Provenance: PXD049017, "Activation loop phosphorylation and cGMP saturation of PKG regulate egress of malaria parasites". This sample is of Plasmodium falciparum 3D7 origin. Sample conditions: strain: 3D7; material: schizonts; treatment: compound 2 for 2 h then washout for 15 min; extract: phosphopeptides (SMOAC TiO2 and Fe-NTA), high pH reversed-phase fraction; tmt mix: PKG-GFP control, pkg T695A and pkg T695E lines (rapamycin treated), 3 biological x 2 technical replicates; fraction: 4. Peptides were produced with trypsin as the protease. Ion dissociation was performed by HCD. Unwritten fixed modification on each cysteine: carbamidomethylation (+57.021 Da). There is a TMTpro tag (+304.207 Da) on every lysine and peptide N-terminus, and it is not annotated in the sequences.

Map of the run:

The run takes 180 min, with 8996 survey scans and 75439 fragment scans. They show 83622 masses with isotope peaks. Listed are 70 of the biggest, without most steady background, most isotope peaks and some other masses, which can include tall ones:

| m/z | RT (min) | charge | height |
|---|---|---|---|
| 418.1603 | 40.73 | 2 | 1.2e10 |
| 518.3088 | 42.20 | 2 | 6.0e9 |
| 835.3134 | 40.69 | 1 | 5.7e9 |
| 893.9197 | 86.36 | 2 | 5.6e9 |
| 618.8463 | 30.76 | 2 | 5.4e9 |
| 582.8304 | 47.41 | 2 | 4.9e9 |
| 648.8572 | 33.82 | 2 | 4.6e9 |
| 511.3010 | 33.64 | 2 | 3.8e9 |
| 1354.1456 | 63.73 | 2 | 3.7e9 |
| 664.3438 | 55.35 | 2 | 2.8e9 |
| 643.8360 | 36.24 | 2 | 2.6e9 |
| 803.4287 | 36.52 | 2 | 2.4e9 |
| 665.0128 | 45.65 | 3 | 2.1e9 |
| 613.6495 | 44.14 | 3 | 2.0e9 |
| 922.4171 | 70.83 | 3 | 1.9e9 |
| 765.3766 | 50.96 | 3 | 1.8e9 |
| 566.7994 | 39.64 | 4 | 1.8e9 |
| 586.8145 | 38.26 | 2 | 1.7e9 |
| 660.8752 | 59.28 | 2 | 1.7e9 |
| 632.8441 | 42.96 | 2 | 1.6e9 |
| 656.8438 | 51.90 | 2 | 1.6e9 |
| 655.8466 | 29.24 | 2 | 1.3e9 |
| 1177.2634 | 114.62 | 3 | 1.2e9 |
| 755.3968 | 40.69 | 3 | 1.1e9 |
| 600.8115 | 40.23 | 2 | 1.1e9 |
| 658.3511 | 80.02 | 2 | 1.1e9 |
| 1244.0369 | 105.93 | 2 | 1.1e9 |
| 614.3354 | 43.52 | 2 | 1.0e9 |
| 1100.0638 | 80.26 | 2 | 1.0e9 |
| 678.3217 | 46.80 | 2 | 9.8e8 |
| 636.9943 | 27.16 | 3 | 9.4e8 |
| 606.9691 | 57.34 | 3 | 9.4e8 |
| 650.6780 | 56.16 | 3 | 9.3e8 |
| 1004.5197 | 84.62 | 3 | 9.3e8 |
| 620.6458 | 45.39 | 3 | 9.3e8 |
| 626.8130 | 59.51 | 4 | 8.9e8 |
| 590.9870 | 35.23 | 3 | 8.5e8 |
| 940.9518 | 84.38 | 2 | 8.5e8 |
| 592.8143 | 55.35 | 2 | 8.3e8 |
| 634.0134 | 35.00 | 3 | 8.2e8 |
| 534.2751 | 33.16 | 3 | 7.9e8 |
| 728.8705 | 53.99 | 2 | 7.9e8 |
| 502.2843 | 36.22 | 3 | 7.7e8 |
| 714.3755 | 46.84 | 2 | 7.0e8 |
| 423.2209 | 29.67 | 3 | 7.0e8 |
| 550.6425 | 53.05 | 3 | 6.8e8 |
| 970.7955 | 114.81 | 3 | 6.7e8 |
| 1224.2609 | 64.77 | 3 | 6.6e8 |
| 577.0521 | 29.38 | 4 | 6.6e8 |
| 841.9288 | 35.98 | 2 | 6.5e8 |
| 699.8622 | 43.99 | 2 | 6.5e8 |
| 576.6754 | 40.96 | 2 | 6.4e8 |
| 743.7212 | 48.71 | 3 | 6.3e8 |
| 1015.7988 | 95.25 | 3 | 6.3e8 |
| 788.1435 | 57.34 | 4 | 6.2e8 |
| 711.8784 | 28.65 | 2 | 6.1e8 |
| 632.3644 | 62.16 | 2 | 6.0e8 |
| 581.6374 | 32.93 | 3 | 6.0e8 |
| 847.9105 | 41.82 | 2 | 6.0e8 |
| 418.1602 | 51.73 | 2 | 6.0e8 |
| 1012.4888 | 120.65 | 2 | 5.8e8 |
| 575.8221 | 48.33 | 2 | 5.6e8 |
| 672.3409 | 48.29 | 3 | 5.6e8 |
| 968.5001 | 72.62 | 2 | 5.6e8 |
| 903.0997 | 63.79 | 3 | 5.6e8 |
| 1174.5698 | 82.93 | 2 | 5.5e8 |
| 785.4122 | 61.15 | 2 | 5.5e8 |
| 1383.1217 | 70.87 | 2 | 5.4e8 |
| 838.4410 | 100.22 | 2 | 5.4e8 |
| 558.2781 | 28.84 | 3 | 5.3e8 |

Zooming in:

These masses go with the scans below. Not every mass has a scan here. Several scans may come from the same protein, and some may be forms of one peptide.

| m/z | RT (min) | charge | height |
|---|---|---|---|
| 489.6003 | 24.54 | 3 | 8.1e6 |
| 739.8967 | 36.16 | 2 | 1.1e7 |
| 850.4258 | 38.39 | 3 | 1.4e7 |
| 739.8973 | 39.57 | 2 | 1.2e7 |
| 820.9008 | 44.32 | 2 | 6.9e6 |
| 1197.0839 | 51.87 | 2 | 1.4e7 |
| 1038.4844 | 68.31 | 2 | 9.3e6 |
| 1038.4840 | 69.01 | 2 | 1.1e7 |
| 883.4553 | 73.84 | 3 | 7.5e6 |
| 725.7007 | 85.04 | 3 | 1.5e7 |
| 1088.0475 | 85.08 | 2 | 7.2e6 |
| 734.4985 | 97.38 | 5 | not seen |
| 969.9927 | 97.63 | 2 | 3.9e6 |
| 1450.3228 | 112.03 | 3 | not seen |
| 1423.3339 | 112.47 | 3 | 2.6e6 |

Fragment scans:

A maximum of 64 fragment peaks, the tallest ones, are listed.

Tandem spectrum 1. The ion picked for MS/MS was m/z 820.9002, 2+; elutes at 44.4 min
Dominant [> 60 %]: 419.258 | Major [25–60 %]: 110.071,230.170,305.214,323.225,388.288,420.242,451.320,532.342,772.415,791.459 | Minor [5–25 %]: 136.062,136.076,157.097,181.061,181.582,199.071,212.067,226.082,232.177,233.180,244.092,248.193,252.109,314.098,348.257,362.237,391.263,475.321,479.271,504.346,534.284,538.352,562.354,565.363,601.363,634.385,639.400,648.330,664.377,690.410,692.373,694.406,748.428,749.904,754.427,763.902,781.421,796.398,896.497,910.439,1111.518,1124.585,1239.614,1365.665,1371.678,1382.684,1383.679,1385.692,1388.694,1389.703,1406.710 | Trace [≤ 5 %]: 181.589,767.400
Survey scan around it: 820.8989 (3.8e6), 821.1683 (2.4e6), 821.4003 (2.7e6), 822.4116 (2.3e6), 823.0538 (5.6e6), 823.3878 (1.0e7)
Ranked matches: unidentified

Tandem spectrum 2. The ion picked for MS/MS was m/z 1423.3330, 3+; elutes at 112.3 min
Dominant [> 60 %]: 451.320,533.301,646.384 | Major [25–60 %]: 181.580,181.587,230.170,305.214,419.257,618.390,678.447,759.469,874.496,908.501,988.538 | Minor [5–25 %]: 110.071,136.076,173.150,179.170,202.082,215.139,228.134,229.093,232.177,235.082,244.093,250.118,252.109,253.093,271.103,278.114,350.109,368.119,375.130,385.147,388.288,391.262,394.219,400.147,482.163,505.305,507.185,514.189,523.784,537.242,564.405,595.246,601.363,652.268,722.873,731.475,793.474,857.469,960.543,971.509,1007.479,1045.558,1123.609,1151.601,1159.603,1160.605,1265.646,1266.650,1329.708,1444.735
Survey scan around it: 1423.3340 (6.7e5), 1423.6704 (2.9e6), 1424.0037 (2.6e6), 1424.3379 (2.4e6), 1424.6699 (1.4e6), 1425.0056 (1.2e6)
Ranked matches:
- NNIIDNYNNYDDINS[Phospho]SNEITIDGLNHDDNIK | less likely, 35%
- NNIIDNYNNYDDINSS[Phospho]NEITIDGLNHDDNIK | less likely, 30%
- NNIIDNYNNYDDINSSNEIT[Phospho]IDGLNHDDNIK | less likely, 15%
- NNIIDNYNNY[Phospho]DDINSSNEITIDGLNHDDNIK | less likely, 15%
These differ only in where the modification sits.
Fragment matches (top candidate): {"imm. H": 110.071, "imm. Y": 136.076, "int(SN)": 202.082, "int(IT)": 215.139, "int(NI)": 228.134, "int(NN)": 229.093, "int(NE)": 244.093, "int(NY-CO)": 250.118, "int(NH)": 252.109, "int(HD)": 253.093, "int(NY)": 278.114, "intact tag": 305.214, "int(HDD)": 368.119, "a1": 391.262, "b1": 419.257, "y1": 451.320, "int(INS[Phospho]S)": 482.163, "a2": 505.305, "int(DNYN)": 507.185, "b2": 533.301, "y2": 564.405, "a3": 618.390, "b3": 646.384, "y3": 678.447, "y10^2": 722.873, "a4": 731.475, "b4": 759.469, "y4": 793.474, "b5-NH3": 857.469, "b5": 874.496, "y5": 908.501, "a6": 960.543, "b6-NH3": 971.509, "b6": 988.538, "y6": 1045.558, "a7": 1123.609, "b7": 1151.601, "y7": 1159.603, "y7 iso1": 1160.605, "b8": 1265.646, "b8 iso1": 1266.650, "y9": 1329.708, "y10": 1444.735}

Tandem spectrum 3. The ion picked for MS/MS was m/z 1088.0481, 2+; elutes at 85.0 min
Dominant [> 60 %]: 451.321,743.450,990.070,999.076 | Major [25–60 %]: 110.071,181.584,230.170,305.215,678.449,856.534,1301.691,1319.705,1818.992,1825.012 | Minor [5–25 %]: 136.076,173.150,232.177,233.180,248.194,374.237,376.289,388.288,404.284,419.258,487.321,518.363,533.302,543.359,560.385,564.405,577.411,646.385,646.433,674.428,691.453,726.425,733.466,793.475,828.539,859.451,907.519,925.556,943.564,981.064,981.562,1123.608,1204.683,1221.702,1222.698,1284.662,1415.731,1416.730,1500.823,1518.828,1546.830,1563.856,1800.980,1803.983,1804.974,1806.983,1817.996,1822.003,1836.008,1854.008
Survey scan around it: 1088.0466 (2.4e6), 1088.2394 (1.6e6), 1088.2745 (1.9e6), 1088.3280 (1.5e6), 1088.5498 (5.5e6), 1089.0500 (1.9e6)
Ranked matches:
- VRNS[Phospho]IS[Phospho]FNDNIK | almost certain, 99%
Fragment matches: {"intact tag": 305.215, "a1": 376.289, "b1": 404.284, "y1": 451.321, "b2-NH3": 543.359, "b2": 560.385, "y2": 564.405, "a3": 646.433, "b3": 674.428, "y3": 678.449, "b4-H3PO4": 743.450, "y4": 793.475, "b5-H3PO4": 856.534, "y5": 907.519, "y7-H3PO4": 1123.608}

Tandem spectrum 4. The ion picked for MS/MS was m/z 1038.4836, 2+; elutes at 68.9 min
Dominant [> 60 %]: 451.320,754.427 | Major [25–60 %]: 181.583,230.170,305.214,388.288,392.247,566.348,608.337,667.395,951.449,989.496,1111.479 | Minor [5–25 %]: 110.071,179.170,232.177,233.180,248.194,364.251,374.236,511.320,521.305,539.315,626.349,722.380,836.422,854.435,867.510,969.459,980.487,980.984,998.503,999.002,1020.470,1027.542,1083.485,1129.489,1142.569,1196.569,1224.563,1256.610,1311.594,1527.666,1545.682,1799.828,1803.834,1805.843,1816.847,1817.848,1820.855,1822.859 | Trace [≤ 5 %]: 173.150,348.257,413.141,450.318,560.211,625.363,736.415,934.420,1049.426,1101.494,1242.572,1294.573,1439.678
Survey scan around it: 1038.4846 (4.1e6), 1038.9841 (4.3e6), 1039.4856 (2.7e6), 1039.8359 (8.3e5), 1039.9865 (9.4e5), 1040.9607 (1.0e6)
Ranked matches:
- SFS[Phospho]NNDCISTDK | almost certain, 99%
Fragment matches: {"intact tag": 305.214, "a1": 364.251, "b1": 392.247, "y1": 451.320, "a2": 511.320, "b2-H2O": 521.305, "b2": 539.315, "y2": 566.348, "b3-H3PO4": 608.337, "y3": 667.395, "b4-H3PO4": 722.380, "y4-H2O": 736.415, "y4": 754.427, "b5-H3PO4": 836.422, "y5": 867.510, "b6-H3PO4": 951.449, "precursor-H3PO4^2": 989.496, "y6": 1027.542, "b6": 1049.426, "b7-H3PO4": 1111.479, "y7": 1142.569, "b8-H3PO4": 1224.563, "y8": 1256.610, "b9-H3PO4": 1311.594, "y10-H3PO4": 1439.678, "b11-H3PO4": 1527.666}

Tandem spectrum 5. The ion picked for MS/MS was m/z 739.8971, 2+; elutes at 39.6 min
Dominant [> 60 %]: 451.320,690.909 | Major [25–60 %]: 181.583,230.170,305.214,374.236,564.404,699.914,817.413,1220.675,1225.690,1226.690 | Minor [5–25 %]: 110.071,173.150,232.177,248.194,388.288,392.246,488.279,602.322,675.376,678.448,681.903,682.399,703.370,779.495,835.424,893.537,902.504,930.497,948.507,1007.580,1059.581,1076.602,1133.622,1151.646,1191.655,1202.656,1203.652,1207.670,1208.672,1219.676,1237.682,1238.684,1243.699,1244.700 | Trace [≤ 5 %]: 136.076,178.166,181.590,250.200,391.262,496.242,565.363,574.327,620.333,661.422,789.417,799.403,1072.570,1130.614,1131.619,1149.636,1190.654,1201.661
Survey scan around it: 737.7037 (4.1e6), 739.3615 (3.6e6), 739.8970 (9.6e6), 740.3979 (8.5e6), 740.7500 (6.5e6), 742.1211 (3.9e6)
Ranked matches:
- S[Phospho]NNTNIK | almost certain, 99%
Fragment matches: {"intact tag": 305.214, "y1": 451.320, "b2-H3PO4": 488.279, "y2": 564.404, "b3-H3PO4": 602.322, "y3-NH3": 661.422, "y3": 678.448, "precursor-H3PO4^2": 690.909, "b4-H3PO4": 703.370, "y4": 779.495, "b5-H3PO4": 817.413, "y5": 893.537, "b6-H3PO4": 930.497, "y6": 1007.580}

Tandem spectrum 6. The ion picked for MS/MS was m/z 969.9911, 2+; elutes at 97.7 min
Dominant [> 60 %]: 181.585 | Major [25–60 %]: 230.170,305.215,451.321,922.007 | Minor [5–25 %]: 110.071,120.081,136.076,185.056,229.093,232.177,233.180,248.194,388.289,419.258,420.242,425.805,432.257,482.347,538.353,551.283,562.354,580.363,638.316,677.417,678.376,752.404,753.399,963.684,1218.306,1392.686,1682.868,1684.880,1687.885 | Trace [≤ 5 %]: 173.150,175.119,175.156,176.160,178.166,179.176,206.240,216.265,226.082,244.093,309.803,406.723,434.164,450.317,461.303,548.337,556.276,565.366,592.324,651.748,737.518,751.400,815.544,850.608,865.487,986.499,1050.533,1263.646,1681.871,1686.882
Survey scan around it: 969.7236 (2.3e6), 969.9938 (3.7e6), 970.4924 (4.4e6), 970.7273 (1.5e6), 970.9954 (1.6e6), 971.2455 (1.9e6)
Ranked matches:
- DMSLIS[Phospho]DNVEK | almost certain, 99%
Fragment matches: {"intact tag": 305.215, "b1": 420.242, "y1": 451.321, "b2": 551.283, "y2-H2O": 562.354, "y2": 580.363, "b3": 638.316, "b4": 751.400}

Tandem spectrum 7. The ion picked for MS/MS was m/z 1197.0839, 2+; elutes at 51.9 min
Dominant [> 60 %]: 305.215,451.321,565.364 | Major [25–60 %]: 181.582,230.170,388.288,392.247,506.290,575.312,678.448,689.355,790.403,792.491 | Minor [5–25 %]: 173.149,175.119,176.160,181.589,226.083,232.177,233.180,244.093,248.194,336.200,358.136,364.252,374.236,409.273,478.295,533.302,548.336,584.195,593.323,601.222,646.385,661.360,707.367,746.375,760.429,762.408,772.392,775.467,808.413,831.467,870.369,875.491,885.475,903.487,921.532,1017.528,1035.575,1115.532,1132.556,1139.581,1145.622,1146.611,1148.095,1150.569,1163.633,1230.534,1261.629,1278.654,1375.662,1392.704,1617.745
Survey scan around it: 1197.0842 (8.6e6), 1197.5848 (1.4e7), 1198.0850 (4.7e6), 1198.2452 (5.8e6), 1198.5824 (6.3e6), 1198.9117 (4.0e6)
Ranked matches:
- SNSNT[Phospho]INDQNENINK | highly likely, 85%
- SNS[Phospho]NTINDQNENINK | less likely, 10%
These differ only in where the modification sits.
Fragment matches (top candidate): {"int(DQ)": 244.093, "intact tag": 305.215, "int(NDQ)": 358.136, "a1": 364.252, "b1": 392.247, "y1": 451.321, "a2": 478.295, "b2": 506.290, "y2-NH3": 548.336, "y2": 565.364, "b3-H2O": 575.312, "b3": 593.323, "y3": 678.448, "b4-H2O": 689.355, "b4": 707.367, "y4-NH3": 775.467, "b5-H3PO4": 790.403, "y4": 792.491, "b5-H2O": 870.369, "b6-H3PO4": 903.487, "y5": 921.532, "b7-H3PO4": 1017.528, "y6": 1035.575, "b8-H3PO4": 1132.556, "y7-H2O": 1145.622, "y7-NH3": 1146.611, "precursor-H3PO4^2": 1148.095, "y7": 1163.633, "b8": 1230.534, "y8-NH3": 1261.629, "y8": 1278.654, "y9": 1392.704, "b12-H3PO4": 1617.745}

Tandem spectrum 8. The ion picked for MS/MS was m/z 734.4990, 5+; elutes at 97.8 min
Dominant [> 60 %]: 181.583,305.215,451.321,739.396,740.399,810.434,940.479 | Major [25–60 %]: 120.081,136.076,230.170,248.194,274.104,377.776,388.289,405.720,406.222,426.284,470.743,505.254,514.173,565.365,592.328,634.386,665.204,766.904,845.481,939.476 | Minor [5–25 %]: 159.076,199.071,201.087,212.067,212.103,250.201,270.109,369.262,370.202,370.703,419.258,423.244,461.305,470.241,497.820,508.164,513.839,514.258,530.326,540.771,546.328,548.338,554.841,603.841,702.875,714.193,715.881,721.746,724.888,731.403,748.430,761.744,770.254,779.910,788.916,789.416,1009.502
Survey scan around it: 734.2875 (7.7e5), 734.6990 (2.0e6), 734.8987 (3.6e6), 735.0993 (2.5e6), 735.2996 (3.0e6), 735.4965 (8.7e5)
Ranked matches: not identified

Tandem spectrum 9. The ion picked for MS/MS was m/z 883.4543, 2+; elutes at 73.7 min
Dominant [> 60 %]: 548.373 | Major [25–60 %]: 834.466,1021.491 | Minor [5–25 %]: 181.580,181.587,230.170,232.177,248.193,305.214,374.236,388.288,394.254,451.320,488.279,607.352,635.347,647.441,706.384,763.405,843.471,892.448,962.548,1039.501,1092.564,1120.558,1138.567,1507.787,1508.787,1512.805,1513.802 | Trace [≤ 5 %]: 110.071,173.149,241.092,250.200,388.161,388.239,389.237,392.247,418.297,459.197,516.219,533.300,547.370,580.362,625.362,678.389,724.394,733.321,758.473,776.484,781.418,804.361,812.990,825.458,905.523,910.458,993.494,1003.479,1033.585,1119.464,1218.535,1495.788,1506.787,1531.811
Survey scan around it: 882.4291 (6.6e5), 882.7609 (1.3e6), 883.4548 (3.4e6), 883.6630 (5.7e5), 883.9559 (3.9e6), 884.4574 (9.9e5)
Ranked matches:
- S[Phospho]NFAGEEVPK | almost certain, 99%
Fragment matches: {"intact tag": 305.214, "y1": 451.320, "b2-H3PO4": 488.279, "y2": 548.373, "b3-H3PO4": 635.347, "y3": 647.441, "b4-H3PO4": 706.384, "b3": 733.321, "y4-H2O": 758.473, "b5-H3PO4": 763.405, "y4": 776.484, "b4": 804.361, "precursor-H3PO4^2": 834.466, "b6-H3PO4": 892.448, "y5": 905.523, "y6": 962.548, "b7-H3PO4": 1021.491, "y7": 1033.585, "b7": 1119.464, "b8-H3PO4": 1120.558, "b8": 1218.535}

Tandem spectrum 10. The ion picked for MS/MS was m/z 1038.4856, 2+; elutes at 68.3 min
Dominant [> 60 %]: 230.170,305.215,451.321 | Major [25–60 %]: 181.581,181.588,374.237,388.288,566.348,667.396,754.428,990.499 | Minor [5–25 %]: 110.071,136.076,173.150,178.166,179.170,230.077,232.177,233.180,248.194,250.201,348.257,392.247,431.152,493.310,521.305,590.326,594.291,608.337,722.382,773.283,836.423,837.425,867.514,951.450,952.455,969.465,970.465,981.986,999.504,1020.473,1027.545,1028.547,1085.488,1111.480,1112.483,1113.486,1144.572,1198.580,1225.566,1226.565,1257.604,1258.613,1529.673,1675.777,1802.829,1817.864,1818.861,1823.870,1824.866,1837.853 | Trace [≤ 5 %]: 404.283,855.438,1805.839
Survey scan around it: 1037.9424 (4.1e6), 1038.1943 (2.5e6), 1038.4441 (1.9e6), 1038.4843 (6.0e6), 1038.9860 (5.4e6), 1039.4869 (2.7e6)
The same precursor as scan 4. Recurring here: scan 4's b1, y1, y2, y3, y4, y5 and y6.
Ranked matches:
- SFS[Phospho]NNDCISTDK | more likely than not, 65%
- S[Phospho]FSNNDCISTDK | less likely, 35%
These differ only in where the modification sits.
Fragment matches (top candidate): {"intact tag": 305.215, "b1": 392.247, "y1": 451.321, "b2-H2O": 521.305, "y2": 566.348, "b3-H3PO4": 608.337, "y3": 667.396, "b4-H3PO4": 722.382, "y4": 754.428, "b5-H3PO4": 836.423, "y5": 867.514, "b6-H3PO4": 951.450, "y6": 1027.545, "b7-H3PO4": 1111.480}

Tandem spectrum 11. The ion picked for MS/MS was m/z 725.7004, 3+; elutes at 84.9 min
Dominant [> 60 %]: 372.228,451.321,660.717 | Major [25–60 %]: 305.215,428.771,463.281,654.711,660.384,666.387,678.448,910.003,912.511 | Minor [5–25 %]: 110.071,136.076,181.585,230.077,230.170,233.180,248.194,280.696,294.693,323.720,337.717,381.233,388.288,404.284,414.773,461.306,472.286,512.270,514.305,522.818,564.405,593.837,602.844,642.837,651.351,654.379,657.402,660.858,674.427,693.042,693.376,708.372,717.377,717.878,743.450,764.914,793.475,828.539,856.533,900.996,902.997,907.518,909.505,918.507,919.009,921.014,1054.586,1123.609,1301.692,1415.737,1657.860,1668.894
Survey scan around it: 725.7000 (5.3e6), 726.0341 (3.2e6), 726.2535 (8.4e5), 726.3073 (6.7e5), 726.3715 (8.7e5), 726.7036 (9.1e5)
The same neutral mass as scan 3, at another charge and at about the same time. The peaks in common include that scan's b1, b3, y1, y2, y3, y4 and y5.
Ranked matches:
- VRNS[Phospho]IS[Phospho]FNDNIK | almost certain, 99%
Fragment matches: {"b2^2": 280.696, "intact tag": 305.215, "b3^2": 337.717, "b4-H3PO4^2": 372.228, "b1": 404.284, "b5-H3PO4^2": 428.771, "y1": 451.321, "b6-H3PO4^2": 512.270, "y2": 564.405, "b3-NH3": 657.402, "b3": 674.427, "y3": 678.448, "precursor-H3PO4^3": 693.042, "precursor-H3PO4^3 iso1": 693.376, "b4-H3PO4": 743.450, "y4": 793.475, "b5-H3PO4": 856.533, "y5": 907.518, "y6": 1054.586, "y7-H3PO4": 1123.609}

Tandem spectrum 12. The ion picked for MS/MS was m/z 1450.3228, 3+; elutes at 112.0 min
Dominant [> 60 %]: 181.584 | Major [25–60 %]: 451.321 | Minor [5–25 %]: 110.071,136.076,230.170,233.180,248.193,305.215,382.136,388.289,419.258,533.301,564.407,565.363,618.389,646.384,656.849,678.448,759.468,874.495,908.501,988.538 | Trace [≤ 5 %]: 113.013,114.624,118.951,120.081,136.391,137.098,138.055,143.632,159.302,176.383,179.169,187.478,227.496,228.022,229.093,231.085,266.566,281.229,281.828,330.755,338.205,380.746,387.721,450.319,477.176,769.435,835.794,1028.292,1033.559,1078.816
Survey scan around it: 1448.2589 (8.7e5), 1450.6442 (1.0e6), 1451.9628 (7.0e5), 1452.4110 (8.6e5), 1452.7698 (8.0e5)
Ranked matches:
- NNIIDNYNNYDDINS[Phospho]S[Phospho]NEITIDGLNHDDNIK via the M+1 peak | less likely, 20%
- NNIIDNYNNYDDINS[Phospho]SNEIT[Phospho]IDGLNHDDNIK via the M+1 peak | less likely, 10%
- NNIIDNYNNYDDINSS[Phospho]NEIT[Phospho]IDGLNHDDNIK via the M+1 peak | less likely, 10%
- NNIIDNY[Phospho]NNYDDINS[Phospho]SNEITIDGLNHDDNIK via the M+1 peak | less likely, 10%
These differ only in where the modification sits.
Fragment matches (top candidate): {"imm. H": 110.071, "imm. Y": 136.076, "intact tag": 305.215, "b1": 419.258, "y1": 451.321, "b2": 533.301, "y2": 564.407, "a3": 618.389, "b3": 646.384, "y9-NH3^2": 656.849, "y3": 678.448, "b4": 759.468, "b5": 874.495, "y5": 908.501, "b6": 988.538}

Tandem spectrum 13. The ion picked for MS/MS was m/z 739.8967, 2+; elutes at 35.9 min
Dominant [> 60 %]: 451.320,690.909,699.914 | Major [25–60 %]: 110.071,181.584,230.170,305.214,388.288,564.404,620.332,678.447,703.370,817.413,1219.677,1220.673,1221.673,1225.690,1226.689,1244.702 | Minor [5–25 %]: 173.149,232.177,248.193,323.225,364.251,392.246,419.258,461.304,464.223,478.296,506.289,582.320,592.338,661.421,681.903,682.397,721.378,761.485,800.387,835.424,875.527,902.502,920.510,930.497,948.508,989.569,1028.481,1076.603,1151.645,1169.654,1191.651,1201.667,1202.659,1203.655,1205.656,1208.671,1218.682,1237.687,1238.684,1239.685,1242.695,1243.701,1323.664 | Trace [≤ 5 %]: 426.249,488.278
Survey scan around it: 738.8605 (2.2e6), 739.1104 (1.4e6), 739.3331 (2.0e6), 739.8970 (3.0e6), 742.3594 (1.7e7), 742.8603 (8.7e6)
The same precursor as scan 5, but 4 min earlier. A modification may sit on another residue here, which would move the fragments between the two sites. Recurring here: scan 5's y1, y2 and y3.
Ranked matches:
- SNNT[Phospho]NIK | almost certain, 99%
Fragment matches: {"intact tag": 305.214, "a1": 364.251, "b1": 392.246, "y1": 451.320, "a2": 478.296, "b2-H2O": 488.278, "b2": 506.289, "y2": 564.404, "a3": 592.338, "b3": 620.332, "y3-NH3": 661.421, "y3": 678.447, "precursor-H3PO4^2": 690.909, "b4-H3PO4": 703.370, "y4-H3PO4": 761.485, "b5-H3PO4": 817.413, "y5-H3PO4": 875.527, "b6-H3PO4": 930.497, "y6-H3PO4": 989.569, "b6": 1028.481}

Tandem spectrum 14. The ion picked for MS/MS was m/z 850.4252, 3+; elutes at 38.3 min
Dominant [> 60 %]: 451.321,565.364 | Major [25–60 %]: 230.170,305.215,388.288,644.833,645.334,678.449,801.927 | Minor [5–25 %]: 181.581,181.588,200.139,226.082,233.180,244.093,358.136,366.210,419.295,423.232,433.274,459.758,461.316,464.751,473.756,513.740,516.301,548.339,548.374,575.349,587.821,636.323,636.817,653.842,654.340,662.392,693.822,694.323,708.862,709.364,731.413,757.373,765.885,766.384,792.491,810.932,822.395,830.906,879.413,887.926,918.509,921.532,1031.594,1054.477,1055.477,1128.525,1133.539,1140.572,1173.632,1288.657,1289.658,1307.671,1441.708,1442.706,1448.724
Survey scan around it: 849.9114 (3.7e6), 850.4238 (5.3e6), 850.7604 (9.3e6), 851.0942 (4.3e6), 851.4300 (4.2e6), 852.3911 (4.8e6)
Compared with scan 7, this peptide measures about 156.10 Da heavier. Recurring here: scan 7's y1, y2, y3, y4 and y5. Shifted by that mass: that scan's b2 to 662.392 (b3 here).
Ranked matches:
- RSNS[Phospho]NTINDQNENINK | highly likely, 90%
- RS[Phospho]NSNTINDQNENINK | less likely, 10%
These differ only in where the modification sits.
Fragment matches (top candidate): {"int(DQ)": 244.093, "intact tag": 305.215, "int(NDQ)": 358.136, "b4-H3PO4^2": 366.210, "b5-H3PO4^2": 423.232, "y1": 451.321, "b1": 461.316, "b6-H3PO4^2": 473.756, "b6-H2O^2": 513.740, "y2": 565.364, "b9-H3PO4^2": 644.833, "b9-H3PO4^2 iso1": 645.334, "b3": 662.392, "y3": 678.449, "b9^2": 693.822, "b9^2 iso1": 694.323, "b10-H3PO4^2": 708.862, "b10-H3PO4^2 iso1": 709.364, "b4-H3PO4": 731.413, "b11-H3PO4^2": 765.885, "b11-H3PO4^2 iso1": 766.384, "y4": 792.491, "y5": 921.532, "b8-H3PO4": 1173.632, "b9-H3PO4": 1288.657, "b9-H3PO4 iso1": 1289.658}

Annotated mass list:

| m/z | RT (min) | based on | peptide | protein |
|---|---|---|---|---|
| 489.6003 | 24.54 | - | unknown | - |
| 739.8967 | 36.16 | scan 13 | SNNT[Phospho]NIK | PDEbeta |
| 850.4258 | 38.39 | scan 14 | RSNS[Phospho]NTINDQNENINK (site uncertain) | PDEbeta |
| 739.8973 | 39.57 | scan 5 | S[Phospho]NNTNIK | PDEbeta |
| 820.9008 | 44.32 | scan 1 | unknown | - |
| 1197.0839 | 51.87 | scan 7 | SNSNT[Phospho]INDQNENINK (site uncertain) | PDEbeta |
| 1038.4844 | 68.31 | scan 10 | SFS[Phospho]NNDCISTDK (site uncertain) | PDEbeta |
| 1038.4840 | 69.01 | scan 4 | SFS[Phospho]NNDCISTDK | PDEbeta |
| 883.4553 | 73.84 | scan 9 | S[Phospho]NFAGEEVPK | PDEbeta |
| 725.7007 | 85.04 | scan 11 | VRNS[Phospho]IS[Phospho]FNDNIK | PDEbeta |
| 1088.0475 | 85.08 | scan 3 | VRNS[Phospho]IS[Phospho]FNDNIK | PDEbeta |
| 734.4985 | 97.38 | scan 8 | unknown | - |
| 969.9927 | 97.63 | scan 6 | DMSLIS[Phospho]DNVEK | PDEbeta |
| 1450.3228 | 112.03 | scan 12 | NNIIDNYNNYDDINS[Phospho]S[Phospho]NEITIDGLNHDDNIK via the M+1 peak (only a guess) | PDEbeta, if the peptide is right |
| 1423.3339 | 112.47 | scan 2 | NNIIDNYNNYDDINS[Phospho]SNEITIDGLNHDDNIK (site uncertain) | PDEbeta |

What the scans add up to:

- Scans 2, 3, 4, 5, 6, 7, 9, 10, 11, 13 and 14: 8 peptides of Dual 3',5'-cyclic-AMP and -GMP phosphodiesterase beta (PDEbeta, Q8I6Z7). These scans cover residues 27-42, 85-95, 240-251, 261-291, 331-337, 731-740 and 749-760 of its 1139 residues. Scan 12 may belong here too.